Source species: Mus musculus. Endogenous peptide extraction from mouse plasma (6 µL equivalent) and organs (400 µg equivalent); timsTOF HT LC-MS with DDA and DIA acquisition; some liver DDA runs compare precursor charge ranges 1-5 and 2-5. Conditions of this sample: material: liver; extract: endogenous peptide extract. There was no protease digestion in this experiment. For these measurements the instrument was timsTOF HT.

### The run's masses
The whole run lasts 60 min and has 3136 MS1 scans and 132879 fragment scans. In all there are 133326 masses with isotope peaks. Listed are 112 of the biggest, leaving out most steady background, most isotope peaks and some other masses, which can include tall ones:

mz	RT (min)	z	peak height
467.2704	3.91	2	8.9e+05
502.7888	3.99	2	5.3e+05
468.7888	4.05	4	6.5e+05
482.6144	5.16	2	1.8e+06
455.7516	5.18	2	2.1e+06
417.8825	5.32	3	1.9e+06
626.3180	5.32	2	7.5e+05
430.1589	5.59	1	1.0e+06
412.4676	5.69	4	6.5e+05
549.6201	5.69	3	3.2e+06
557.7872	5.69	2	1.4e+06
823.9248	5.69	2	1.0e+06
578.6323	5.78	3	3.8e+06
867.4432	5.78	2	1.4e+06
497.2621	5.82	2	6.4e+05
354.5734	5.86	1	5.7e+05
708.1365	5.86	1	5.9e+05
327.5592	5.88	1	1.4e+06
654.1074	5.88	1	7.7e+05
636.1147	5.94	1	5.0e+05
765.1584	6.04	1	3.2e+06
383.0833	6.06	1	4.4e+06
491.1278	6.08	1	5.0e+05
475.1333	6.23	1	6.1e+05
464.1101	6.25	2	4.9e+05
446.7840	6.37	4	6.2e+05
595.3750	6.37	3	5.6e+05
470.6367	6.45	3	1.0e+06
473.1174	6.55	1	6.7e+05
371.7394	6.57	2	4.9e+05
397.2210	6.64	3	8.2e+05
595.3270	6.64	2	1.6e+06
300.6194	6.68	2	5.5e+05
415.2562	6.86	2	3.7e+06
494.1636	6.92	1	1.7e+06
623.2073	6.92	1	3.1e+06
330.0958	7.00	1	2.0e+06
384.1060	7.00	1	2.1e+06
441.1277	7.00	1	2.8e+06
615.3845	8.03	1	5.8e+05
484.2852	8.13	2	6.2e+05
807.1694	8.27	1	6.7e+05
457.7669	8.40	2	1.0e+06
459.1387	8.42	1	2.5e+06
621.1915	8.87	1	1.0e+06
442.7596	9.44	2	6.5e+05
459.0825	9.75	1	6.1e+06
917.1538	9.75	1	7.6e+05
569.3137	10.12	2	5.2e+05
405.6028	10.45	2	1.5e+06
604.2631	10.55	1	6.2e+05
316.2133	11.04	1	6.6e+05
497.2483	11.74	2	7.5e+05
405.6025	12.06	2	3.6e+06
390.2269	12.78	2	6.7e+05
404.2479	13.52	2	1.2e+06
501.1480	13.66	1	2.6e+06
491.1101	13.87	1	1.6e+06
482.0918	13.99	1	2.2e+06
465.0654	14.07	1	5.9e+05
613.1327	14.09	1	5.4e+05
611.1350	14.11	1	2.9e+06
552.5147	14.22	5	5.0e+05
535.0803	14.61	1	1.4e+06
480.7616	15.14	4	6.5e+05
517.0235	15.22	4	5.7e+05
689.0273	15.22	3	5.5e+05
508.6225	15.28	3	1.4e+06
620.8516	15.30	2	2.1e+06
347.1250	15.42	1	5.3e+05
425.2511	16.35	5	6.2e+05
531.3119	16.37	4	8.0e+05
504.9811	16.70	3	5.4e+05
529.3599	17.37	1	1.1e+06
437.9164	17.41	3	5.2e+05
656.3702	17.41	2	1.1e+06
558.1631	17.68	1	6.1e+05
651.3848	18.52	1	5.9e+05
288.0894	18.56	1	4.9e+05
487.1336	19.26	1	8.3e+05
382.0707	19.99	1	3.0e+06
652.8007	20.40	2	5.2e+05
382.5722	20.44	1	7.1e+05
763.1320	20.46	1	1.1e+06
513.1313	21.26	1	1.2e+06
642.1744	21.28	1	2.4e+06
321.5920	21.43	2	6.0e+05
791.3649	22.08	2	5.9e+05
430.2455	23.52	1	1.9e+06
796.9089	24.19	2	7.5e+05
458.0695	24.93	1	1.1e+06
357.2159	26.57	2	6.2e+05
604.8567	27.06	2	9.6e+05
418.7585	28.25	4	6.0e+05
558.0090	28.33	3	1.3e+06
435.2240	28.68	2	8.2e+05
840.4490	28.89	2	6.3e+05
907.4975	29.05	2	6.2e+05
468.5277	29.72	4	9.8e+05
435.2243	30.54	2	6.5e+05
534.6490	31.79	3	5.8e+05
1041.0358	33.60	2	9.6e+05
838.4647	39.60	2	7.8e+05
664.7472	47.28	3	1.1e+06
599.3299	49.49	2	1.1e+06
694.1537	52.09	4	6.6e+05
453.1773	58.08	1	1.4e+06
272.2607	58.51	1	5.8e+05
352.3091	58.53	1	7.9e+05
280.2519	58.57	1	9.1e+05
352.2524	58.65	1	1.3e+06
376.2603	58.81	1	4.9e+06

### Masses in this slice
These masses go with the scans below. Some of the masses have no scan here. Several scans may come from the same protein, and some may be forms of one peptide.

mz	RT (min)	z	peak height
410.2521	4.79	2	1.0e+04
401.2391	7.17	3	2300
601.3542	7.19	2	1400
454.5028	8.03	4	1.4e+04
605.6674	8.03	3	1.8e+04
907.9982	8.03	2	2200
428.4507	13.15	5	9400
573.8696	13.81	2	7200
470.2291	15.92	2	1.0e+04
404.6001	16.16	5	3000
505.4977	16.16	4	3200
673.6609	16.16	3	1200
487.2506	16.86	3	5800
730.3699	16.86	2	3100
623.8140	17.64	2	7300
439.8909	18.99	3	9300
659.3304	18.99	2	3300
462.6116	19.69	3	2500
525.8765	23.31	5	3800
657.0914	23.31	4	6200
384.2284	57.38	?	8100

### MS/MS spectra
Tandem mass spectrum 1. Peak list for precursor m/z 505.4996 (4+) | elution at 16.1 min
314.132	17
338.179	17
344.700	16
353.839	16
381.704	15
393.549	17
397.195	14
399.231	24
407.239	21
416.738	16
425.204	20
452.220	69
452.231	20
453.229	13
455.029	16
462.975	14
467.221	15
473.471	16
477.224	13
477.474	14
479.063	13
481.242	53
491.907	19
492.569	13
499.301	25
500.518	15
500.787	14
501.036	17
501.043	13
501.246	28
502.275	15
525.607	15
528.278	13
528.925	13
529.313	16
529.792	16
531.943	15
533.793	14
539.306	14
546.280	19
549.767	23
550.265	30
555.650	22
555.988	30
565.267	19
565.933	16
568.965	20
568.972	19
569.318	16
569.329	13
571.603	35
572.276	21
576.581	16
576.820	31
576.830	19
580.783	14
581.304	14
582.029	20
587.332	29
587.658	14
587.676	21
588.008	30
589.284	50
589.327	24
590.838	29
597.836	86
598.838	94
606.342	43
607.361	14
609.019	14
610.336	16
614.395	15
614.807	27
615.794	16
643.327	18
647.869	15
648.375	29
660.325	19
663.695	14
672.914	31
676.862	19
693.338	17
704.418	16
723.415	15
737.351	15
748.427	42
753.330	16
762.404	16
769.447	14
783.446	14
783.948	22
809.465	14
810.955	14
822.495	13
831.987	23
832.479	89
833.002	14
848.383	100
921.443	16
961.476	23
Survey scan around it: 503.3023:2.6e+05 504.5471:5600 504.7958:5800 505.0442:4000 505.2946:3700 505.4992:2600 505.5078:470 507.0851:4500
Peak annotations: {"338.179": "y2", "452.220": "y3", "589.284": "y4", "660.325": "y5", "848.383": "y7", "961.476": "y8", "481.242": "y8²⁺", "549.767": "y9²⁺", "737.351": "y12²⁺", "491.907": "y12³⁺", "477.224": "y16⁴⁺", "546.280": "b5", "643.327": "b6", "921.443": "b8", "614.807": "b11²⁺", "501.246": "prec-NH3⁴⁺", "477.474": "y16⁴⁺ M+1", "550.265": "y9²⁺ M+1"}
Rank 1: LGHHTPFMHLGMAHNYR
Assignment confidence: high, 99%
Protein: Alpha-aminoadipic semialdehyde synthase, mitochondrial (Aass, Q99K67)

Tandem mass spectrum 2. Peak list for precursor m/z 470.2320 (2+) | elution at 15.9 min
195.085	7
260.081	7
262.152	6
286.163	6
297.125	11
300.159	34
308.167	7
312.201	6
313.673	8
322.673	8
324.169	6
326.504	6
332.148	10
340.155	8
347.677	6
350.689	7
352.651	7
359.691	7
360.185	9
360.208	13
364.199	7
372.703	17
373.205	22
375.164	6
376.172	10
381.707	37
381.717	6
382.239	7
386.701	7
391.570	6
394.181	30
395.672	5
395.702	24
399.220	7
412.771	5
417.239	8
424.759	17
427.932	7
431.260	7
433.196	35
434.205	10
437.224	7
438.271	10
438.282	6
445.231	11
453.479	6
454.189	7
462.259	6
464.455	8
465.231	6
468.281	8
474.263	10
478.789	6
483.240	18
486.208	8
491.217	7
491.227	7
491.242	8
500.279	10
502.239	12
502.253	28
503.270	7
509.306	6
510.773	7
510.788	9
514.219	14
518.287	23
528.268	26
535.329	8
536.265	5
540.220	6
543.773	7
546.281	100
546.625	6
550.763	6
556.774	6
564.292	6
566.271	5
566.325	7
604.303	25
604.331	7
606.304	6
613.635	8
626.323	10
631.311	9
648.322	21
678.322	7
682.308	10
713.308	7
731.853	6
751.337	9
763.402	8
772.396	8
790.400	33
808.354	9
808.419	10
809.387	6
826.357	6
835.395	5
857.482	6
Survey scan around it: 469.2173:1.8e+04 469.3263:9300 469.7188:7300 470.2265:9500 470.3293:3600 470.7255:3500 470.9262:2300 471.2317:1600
Peak annotations: {"297.125": "y2", "394.181": "y3", "826.357": "y7", "308.167": "b3", "445.231": "b4", "546.281": "b5", "790.400": "b7", "395.702": "b7²⁺", "751.337": "y6-H2O", "376.172": "y6-H2O²⁺", "808.354": "y7-H2O", "528.268": "b5-H2O", "772.396": "b7-H2O", "386.701": "b7-H2O²⁺", "417.239": "a4", "332.148": "internal-GHH", "433.196": "internal-GHHT"}
Rank 1: LGHHTPFM
Assignment confidence: high, 99%
Protein: Alpha-aminoadipic semialdehyde synthase, mitochondrial (Aass, Q99K67)

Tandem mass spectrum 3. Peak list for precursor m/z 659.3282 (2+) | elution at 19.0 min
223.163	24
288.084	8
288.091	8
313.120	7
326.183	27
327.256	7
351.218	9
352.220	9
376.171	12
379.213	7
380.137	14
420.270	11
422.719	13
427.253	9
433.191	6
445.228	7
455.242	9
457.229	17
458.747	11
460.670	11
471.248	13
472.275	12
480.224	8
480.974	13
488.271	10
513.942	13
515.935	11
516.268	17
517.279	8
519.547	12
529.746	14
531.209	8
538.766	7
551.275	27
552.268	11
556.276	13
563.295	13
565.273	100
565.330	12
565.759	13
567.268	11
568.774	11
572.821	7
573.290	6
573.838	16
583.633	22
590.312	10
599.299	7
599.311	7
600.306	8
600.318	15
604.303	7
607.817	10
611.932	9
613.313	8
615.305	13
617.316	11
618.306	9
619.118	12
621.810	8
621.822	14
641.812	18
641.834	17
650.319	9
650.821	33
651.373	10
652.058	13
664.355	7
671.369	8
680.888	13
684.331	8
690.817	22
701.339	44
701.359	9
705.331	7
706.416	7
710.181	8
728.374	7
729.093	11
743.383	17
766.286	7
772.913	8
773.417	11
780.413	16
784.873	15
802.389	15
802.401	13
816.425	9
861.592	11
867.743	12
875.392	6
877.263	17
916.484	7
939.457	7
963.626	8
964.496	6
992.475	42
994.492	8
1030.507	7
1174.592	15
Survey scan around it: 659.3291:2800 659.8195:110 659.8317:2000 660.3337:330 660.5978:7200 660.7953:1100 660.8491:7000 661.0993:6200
Peak annotations: {"326.183": "y3", "457.229": "y4", "604.303": "y5", "701.339": "y6", "802.389": "y7", "939.457": "y8", "538.766": "y9²⁺", "567.268": "y10²⁺", "379.213": "b4", "516.268": "b5", "617.316": "b6", "992.475": "b9", "565.273": "b10²⁺", "621.810": "b11²⁺", "529.746": "y9-H2O²⁺", "599.299": "b6-H2O", "556.276": "b10-H2O²⁺", "488.271": "a5", "650.319": "prec-H2O²⁺", "650.821": "prec-NH3²⁺", "376.171": "internal-HHT", "445.228": "internal-LGHH"}
Rank 1: ALGHHTPFMHLG
Assignment confidence: high, 99%
Protein: Alpha-aminoadipic semialdehyde synthase, mitochondrial (Aass, Q99K67)

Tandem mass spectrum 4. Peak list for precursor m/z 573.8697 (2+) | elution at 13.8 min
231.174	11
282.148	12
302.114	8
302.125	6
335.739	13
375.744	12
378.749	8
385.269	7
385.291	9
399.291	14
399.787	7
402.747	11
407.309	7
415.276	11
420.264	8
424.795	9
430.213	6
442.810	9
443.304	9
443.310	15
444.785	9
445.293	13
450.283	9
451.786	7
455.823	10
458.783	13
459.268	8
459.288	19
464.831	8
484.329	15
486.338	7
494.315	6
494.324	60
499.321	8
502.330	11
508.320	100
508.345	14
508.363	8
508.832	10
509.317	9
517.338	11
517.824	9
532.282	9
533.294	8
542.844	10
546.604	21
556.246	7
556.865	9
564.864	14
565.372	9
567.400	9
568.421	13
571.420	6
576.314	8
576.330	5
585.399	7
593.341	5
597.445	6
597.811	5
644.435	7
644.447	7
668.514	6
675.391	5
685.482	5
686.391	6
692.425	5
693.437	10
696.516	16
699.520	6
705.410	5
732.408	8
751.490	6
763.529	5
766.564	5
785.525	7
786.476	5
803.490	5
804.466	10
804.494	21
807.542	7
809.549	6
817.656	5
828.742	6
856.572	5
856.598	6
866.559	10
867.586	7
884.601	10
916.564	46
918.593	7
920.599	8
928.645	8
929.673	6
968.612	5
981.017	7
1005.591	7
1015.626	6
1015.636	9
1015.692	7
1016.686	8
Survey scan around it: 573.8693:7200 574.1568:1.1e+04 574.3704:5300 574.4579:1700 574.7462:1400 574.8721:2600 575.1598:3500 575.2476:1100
Peak annotations: {"231.174": "y2", "571.420": "y5", "699.520": "y6", "928.645": "y8", "464.831": "y8²⁺", "1015.692": "y9", "508.345": "y9²⁺", "576.314": "b5", "803.490": "b7", "916.564": "b8", "458.783": "b8²⁺", "1015.636": "b9", "508.320": "b9²⁺", "455.823": "y8-H2O²⁺", "302.114": "b3-H2O", "430.213": "b4-H2O", "686.391": "b6-H2O", "499.321": "b9-H2O²⁺", "564.864": "prec-H2O²⁺", "385.291": "internal-KKK", "486.338": "internal-TKKK"}
Rank 1: MSTKKKVLVL
Assignment confidence: high, 99%
Protein: Alpha-aminoadipic semialdehyde synthase, mitochondrial (Aass, Q99K67)

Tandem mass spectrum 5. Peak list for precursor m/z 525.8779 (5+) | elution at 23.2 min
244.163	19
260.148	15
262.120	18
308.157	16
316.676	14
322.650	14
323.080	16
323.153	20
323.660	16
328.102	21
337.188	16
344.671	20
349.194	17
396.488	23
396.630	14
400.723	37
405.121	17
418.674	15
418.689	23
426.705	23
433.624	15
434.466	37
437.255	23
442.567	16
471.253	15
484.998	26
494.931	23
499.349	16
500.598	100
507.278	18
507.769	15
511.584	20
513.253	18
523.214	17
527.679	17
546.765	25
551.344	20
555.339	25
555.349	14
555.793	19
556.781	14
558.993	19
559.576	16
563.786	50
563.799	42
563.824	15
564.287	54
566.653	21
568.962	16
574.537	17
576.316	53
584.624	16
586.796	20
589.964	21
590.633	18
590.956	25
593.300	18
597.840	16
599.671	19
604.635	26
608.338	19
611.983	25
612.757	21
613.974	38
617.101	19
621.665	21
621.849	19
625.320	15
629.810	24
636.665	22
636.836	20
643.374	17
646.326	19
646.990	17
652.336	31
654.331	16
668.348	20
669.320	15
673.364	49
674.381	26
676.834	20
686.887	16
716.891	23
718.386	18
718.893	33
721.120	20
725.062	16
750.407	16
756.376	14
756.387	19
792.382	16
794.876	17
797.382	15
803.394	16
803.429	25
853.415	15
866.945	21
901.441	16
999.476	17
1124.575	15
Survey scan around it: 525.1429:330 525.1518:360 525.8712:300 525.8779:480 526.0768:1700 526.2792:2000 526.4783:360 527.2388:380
Peak annotations: {"244.163": "y2", "576.316": "y5", "673.364": "y6", "337.188": "y6²⁺", "750.407": "y13²⁺", "500.598": "y13³⁺", "400.723": "b6²⁺", "563.786": "b9²⁺", "613.974": "b15³⁺", "676.834": "b11-H2O²⁺", "564.287": "b9²⁺ M+1"}
Rank 1: KEWLRSPDNPM(ox)NQRALPFNAPK
Assignment confidence: fairly high, 90%
Protein: Coiled-coil domain-containing protein 124 (Ccdc124, Q9D8X2)

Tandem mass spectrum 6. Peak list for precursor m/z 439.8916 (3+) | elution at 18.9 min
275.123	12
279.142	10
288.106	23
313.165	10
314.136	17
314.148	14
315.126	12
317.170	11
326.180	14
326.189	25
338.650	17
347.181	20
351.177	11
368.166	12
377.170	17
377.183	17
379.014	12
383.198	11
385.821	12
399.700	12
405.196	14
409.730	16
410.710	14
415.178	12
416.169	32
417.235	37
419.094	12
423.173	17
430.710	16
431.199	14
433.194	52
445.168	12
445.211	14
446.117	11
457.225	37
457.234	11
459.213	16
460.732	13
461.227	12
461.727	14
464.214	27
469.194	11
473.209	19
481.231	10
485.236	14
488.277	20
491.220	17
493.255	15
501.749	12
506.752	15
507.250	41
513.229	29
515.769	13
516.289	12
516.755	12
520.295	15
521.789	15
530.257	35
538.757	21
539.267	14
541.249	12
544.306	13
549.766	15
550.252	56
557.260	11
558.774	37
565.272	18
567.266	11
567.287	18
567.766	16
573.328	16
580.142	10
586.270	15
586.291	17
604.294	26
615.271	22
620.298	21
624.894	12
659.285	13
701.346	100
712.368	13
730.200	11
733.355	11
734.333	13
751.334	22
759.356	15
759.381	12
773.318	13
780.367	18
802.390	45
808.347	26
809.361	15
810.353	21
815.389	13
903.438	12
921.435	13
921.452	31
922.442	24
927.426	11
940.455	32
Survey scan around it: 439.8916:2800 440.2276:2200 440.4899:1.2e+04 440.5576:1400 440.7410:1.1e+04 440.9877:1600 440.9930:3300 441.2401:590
Same neutral mass as scan 3, at another charge and at about the same time. Recurring here: that scan's b10²⁺, y3, y4, y5, y6, y7, y9²⁺ and y10²⁺.
Peak annotations: {"326.180": "y3", "457.225": "y4", "604.294": "y5", "701.346": "y6", "351.177": "y6²⁺", "802.390": "y7", "538.757": "y9²⁺", "567.266": "y10²⁺", "565.272": "b10²⁺", "921.435": "y8-H2O", "461.227": "y8-H2O²⁺", "461.727": "y8-H2O²⁺ M+1"}
Rank 1: ALGHHTPFMHLG
Assignment confidence: high, 99%
Protein: Alpha-aminoadipic semialdehyde synthase, mitochondrial (Aass, Q99K67)

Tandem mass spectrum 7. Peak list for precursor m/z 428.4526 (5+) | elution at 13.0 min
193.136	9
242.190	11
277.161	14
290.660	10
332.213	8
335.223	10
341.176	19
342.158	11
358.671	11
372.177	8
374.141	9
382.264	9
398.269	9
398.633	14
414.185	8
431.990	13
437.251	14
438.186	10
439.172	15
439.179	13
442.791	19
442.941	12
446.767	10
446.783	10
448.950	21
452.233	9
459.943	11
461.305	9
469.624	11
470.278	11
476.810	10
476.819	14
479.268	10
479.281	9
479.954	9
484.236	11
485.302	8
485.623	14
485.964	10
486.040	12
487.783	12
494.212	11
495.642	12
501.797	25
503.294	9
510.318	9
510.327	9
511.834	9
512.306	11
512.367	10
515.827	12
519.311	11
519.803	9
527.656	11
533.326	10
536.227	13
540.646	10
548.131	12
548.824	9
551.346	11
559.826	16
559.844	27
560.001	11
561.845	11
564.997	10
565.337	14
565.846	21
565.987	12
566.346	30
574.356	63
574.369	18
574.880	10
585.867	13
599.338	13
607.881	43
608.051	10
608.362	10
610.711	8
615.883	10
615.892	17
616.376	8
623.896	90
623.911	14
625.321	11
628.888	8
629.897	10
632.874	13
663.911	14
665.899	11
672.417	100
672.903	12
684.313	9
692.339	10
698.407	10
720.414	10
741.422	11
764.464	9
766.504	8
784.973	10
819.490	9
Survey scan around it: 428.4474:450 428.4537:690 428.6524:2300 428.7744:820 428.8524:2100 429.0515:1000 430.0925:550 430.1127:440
Peak annotations: no ion series assigned
Rank 1: no confident match

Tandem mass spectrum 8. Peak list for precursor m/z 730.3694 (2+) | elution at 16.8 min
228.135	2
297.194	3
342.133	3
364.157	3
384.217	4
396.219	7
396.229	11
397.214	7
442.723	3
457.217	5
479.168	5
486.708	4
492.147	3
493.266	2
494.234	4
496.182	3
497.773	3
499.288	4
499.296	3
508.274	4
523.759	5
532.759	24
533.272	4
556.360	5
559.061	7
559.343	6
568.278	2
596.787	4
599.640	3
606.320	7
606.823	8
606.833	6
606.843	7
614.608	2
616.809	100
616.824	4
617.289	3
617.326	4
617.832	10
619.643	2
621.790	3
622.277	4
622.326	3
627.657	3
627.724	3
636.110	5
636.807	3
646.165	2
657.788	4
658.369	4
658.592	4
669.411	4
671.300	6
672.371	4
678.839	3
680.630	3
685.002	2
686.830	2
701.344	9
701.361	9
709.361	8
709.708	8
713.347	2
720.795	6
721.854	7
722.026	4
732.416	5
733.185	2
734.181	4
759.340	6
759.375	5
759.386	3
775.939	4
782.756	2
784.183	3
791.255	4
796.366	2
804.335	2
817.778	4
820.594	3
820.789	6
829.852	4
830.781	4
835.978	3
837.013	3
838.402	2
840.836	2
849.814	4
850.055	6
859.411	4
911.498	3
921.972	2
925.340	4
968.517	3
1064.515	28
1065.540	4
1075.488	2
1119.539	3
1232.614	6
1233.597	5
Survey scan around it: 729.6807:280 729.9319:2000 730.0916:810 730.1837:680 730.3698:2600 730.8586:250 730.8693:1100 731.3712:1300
Peak annotations: {"499.296": "y4", "701.361": "y6", "838.402": "y7", "1064.515": "y9", "532.759": "y9²⁺", "568.278": "y10²⁺", "1232.614": "y11", "616.809": "y11²⁺", "228.135": "b3", "396.229": "b5", "622.326": "b7", "759.375": "b8", "1075.488": "b11", "523.759": "y9-H2O²⁺", "721.854": "prec-NH3²⁺"}
Rank 1: GGLPAPEHSDNPLR
Assignment confidence: high, 99%
Protein: Alpha-aminoadipic semialdehyde synthase, mitochondrial (Aass, Q99K67)

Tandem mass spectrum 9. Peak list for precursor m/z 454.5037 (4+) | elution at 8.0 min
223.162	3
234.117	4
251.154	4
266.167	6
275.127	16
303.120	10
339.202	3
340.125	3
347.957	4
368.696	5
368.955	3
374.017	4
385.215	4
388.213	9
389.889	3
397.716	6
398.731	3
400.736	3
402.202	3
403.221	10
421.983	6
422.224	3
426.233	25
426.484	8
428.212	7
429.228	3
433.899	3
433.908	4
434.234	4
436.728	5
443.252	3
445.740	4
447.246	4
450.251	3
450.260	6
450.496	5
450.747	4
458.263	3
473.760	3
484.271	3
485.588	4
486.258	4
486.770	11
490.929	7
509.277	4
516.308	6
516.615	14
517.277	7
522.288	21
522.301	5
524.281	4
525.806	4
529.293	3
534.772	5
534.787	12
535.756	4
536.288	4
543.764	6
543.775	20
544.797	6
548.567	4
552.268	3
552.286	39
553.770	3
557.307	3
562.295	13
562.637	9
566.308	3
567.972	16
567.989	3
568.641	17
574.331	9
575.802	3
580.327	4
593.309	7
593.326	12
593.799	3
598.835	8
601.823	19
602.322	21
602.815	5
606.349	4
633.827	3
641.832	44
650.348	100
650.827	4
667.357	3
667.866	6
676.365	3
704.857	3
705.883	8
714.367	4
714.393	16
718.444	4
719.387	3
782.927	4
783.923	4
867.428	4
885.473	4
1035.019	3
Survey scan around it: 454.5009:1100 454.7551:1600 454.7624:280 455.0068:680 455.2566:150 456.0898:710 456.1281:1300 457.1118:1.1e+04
Peak annotations: {"486.770": "y8²⁺", "552.286": "y9²⁺", "601.823": "y10²⁺", "650.348": "y11²⁺", "433.899": "y11³⁺", "714.393": "y12²⁺", "782.927": "y13²⁺", "522.288": "y13³⁺", "567.972": "y14³⁺", "426.233": "y14⁴⁺", "251.154": "b2", "388.213": "b3", "516.308": "b4", "543.775": "y9-NH3²⁺", "593.309": "y10-NH3²⁺", "641.832": "y11-NH3²⁺", "705.883": "y12-NH3²⁺", "783.923": "b13-NH3²⁺", "450.251": "prec-NH3⁴⁺", "275.127": "internal-HH", "403.221": "internal-HHK", "426.484": "y14⁴⁺ M+1", "434.234": "y11³⁺ M+1", "602.322": "y10²⁺ M+1"}
Rank 1: LHHKPVMALRREDVN
Assignment confidence: high, 99%
Protein: Alpha-aminoadipic semialdehyde synthase, mitochondrial (Aass, Q99K67)

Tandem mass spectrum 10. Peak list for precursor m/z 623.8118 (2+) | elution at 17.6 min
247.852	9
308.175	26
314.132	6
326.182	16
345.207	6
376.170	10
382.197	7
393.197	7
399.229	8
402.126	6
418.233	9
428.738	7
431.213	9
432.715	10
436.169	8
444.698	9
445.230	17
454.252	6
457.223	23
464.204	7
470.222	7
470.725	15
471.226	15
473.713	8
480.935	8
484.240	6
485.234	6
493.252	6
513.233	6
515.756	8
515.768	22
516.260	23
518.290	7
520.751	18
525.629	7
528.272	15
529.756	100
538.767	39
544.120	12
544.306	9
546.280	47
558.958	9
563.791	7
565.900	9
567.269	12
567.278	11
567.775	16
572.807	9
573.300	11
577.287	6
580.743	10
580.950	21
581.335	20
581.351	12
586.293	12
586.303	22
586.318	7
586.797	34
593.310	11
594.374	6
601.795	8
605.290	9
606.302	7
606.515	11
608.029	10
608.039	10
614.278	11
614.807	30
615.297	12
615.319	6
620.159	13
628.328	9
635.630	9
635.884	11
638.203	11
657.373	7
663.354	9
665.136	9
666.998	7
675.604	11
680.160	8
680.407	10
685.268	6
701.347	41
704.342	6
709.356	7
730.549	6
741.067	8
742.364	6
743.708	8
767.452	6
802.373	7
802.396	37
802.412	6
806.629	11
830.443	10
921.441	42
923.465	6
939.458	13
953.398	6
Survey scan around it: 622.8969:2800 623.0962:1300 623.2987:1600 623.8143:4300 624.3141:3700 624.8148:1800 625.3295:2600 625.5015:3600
Relative to scan 3, the neutral mass is about 71.03 Da lighter. Recurring here: that scan's y3, y4, y6, y7, y8, y9²⁺ and y10²⁺. Moved by the same mass, divided by the ion's charge: that scan's b4 to 308.175 (b3 here), b5 to 445.230 (b4 here), b6 to 546.280 (b5 here), b9 to 921.441 (b8 here), b10²⁺ to 529.756 (b9²⁺ here).
Peak annotations: {"326.182": "y3", "457.223": "y4", "701.347": "y6", "802.396": "y7", "939.458": "y8", "470.222": "y8²⁺", "538.767": "y9²⁺", "567.269": "y10²⁺", "308.175": "b3", "445.230": "b4", "546.280": "b5", "921.441": "b8", "529.756": "b9²⁺", "586.293": "b10²⁺", "528.272": "b5-H2O", "520.751": "b9-H2O²⁺", "577.287": "b10-H2O²⁺", "614.807": "prec-H2O²⁺", "615.297": "prec-NH3²⁺", "376.170": "internal-PFM", "567.775": "y10²⁺ M+1"}
Rank 1: LGHHTPFMHLG
Assignment confidence: high, 99%
Protein: Alpha-aminoadipic semialdehyde synthase, mitochondrial (Aass, Q99K67)

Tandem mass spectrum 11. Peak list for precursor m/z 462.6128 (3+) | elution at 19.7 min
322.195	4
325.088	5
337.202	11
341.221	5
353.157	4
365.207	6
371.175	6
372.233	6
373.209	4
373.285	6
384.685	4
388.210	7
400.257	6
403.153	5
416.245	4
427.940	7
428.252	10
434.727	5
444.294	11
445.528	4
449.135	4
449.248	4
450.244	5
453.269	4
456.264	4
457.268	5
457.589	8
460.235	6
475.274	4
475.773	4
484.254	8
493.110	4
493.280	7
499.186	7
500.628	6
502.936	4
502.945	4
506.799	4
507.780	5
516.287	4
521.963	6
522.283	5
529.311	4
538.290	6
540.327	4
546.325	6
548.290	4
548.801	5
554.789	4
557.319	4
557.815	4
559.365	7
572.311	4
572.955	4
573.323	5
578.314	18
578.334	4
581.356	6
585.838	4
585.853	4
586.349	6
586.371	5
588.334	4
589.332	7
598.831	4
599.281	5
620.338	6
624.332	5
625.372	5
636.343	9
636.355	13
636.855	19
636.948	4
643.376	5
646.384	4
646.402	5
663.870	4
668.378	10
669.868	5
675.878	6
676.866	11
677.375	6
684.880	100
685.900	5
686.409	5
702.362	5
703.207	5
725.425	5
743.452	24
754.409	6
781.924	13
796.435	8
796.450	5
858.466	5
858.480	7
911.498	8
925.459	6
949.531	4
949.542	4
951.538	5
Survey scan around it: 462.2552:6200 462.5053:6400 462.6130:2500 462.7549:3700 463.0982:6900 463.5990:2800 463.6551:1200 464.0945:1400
Peak annotations: {"373.285": "y3", "559.365": "y4", "646.402": "y5", "743.452": "y6", "372.233": "y6²⁺", "858.466": "y7", "529.311": "y9²⁺", "585.853": "y10²⁺", "400.257": "b4", "643.376": "b6", "322.195": "b6²⁺", "625.372": "b6-H2O", "586.349": "y10²⁺ M+1"}
Rank 1: SKIAKDPSWIIK
Assignment confidence: fairly high, 90%
Protein: Presequence protease, mitochondrial (Pitrm1, Q8K411)

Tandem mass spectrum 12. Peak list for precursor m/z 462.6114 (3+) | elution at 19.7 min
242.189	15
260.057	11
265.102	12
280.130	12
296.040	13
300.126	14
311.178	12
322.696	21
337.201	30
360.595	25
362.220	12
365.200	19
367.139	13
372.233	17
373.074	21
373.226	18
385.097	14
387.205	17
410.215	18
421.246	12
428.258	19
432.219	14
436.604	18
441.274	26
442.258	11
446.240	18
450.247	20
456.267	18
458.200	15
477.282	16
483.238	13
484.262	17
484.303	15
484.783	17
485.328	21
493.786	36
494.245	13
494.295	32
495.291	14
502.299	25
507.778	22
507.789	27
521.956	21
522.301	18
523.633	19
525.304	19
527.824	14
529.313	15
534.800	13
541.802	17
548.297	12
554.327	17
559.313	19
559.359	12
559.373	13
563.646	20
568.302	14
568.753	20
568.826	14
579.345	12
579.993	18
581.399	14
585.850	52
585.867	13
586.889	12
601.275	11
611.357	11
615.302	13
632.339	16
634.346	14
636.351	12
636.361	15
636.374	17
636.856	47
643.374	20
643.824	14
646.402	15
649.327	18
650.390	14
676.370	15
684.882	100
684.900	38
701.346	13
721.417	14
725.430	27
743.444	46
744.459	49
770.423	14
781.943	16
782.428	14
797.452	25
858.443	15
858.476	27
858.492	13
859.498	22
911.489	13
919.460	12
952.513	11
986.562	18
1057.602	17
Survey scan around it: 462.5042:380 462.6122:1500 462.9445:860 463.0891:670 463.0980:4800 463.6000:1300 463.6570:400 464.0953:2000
Same precursor as scan 11 and at about the same time. Shared peaks include scan 11's b6, y4, y5, y6, y6²⁺, y7, y9²⁺ and y10²⁺.
Peak annotations: {"559.359": "y4", "646.402": "y5", "743.444": "y6", "372.233": "y6²⁺", "858.476": "y7", "986.562": "y8", "493.786": "y8²⁺", "1057.602": "y9", "529.313": "y9²⁺", "585.850": "y10²⁺", "643.374": "b6", "725.430": "y6-H2O", "484.783": "y8-H2O²⁺", "611.357": "b11-H2O²⁺"}
Rank 1: SKIAKDPSWIIK
Assignment confidence: high, 99%
Protein: Presequence protease, mitochondrial (Pitrm1, Q8K411)

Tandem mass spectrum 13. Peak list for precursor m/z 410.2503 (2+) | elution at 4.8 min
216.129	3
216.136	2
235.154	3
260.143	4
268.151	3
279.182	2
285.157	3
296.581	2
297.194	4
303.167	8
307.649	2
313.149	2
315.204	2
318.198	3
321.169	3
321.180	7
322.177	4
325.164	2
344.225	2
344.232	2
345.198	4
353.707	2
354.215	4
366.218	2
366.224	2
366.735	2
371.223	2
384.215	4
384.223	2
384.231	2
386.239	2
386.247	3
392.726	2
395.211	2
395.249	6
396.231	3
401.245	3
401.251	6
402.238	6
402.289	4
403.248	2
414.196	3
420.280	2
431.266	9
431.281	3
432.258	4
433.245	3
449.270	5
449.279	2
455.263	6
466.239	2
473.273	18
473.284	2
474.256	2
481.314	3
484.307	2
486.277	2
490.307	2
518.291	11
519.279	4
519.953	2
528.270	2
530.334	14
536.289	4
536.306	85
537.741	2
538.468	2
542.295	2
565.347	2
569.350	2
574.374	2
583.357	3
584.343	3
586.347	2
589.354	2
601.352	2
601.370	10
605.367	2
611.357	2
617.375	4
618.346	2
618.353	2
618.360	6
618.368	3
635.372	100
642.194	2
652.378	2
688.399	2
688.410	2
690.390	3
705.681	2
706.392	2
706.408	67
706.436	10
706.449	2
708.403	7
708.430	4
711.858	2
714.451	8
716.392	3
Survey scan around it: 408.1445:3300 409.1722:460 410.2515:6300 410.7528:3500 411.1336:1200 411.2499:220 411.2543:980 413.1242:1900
Peak annotations: {"321.180": "y3", "449.270": "y4", "536.306": "y5", "635.372": "y6", "706.408": "y7", "353.707": "y7²⁺", "371.223": "b4", "586.347": "b6", "714.451": "b7", "216.136": "y2-H2O", "303.167": "y3-H2O", "431.266": "y4-H2O", "518.291": "y5-H2O", "519.279": "y5-NH3", "260.143": "y5-NH3²⁺", "618.346": "y6-NH3", "688.399": "y7-H2O", "345.198": "y7-NH3²⁺", "481.314": "b5-H2O", "401.245": "prec-H2O²⁺", "315.204": "internal-VSK", "386.239": "internal-AVSK"}
Rank 1: LAVSKSKS
Assignment confidence: high, 99%
Protein: Mitochondrial fission 1 protein (Fis1, Q9CQ92) (or a close relative)

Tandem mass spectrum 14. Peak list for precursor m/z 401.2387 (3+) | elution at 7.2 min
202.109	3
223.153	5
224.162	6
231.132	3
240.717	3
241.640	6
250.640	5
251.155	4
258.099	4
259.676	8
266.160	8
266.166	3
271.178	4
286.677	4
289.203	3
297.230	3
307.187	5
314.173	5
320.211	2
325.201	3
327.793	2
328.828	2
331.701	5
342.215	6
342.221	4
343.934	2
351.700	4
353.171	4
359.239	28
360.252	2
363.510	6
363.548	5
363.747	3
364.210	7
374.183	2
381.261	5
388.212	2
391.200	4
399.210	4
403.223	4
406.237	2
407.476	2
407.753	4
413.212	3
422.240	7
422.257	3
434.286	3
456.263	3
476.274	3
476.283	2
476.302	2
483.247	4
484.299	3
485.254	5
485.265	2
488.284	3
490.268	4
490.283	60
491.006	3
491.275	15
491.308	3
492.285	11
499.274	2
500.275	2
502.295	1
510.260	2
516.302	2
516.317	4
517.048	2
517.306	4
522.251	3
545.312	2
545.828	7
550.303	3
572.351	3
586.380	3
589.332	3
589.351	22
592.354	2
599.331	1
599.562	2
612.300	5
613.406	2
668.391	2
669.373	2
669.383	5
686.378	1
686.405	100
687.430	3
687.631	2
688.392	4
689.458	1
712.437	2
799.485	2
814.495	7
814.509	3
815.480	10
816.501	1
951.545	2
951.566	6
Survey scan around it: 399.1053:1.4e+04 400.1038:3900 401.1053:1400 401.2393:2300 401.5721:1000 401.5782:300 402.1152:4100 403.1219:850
Against scan 9, the neutral mass is about 613.29 Da lighter. The peaks in common include scan 9's b2, b3 and b4. Shifted by that mass, divided by the ion's charge: that scan's y12²⁺ to 407.753 (y7²⁺ here), y13²⁺ to 476.283 (y8²⁺ here), y14³⁺ to 363.548 (y9³⁺ here).
Peak annotations: {"359.239": "y3", "490.283": "y4", "589.351": "y5", "686.405": "y6", "814.495": "y7", "407.753": "y7²⁺", "951.545": "y8", "476.283": "y8²⁺", "363.548": "y9³⁺", "251.155": "b2", "388.212": "b3", "516.302": "b4", "307.187": "b5²⁺", "712.437": "b6", "422.240": "b7²⁺", "271.178": "y2-NH3", "342.215": "y3-NH3", "669.373": "y6-NH3", "499.274": "b4-NH3", "223.153": "a2", "266.160": "internal-HK", "399.210": "internal-PVMA", "403.223": "internal-HHK", "456.263": "internal-KPVM", "500.275": "internal-HHKP"}
Rank 1: LHHKPVMALR
Assignment confidence: high, 99%
Protein: Alpha-aminoadipic semialdehyde synthase, mitochondrial (Aass, Q99K67)

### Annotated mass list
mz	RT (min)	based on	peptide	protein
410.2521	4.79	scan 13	LAVSKSKS	Fis1 (or a close relative)
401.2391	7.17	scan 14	LHHKPVMALR	Aass
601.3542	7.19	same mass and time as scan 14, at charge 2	LHHKPVMALR	Aass
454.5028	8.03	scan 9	LHHKPVMALRREDVN	Aass
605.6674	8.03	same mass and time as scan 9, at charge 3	LHHKPVMALRREDVN	Aass
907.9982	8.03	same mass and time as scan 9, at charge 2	LHHKPVMALRREDVN	Aass
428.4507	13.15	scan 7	unassigned	-
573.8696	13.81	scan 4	MSTKKKVLVL	Aass
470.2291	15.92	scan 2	LGHHTPFM	Aass
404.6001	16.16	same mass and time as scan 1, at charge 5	LGHHTPFMHLGMAHNYR	Aass
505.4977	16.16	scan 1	LGHHTPFMHLGMAHNYR	Aass
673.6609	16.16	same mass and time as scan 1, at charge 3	LGHHTPFMHLGMAHNYR	Aass
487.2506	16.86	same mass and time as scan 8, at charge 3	GGLPAPEHSDNPLR	Aass
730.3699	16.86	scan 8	GGLPAPEHSDNPLR	Aass
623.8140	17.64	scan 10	LGHHTPFMHLG	Aass
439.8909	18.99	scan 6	ALGHHTPFMHLG	Aass
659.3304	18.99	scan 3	ALGHHTPFMHLG	Aass
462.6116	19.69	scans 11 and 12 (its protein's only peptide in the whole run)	SKIAKDPSWIIK	Pitrm1 (rests on one peptide)
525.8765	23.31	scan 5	KEWLRSPDNPM(ox)NQRALPFNAPK	Ccdc124
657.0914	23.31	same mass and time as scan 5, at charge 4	KEWLRSPDNPM(ox)NQRALPFNAPK	Ccdc124
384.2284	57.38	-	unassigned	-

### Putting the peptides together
- Scans 1, 2, 3, 4, 6, 8, 9, 10 and 14: 8 peptides of Alpha-aminoadipic semialdehyde synthase, mitochondrial (Aass, Q99K67). These scans cover residues 20-34, 172-189, 477-486 and 634-647 of its 926 residues.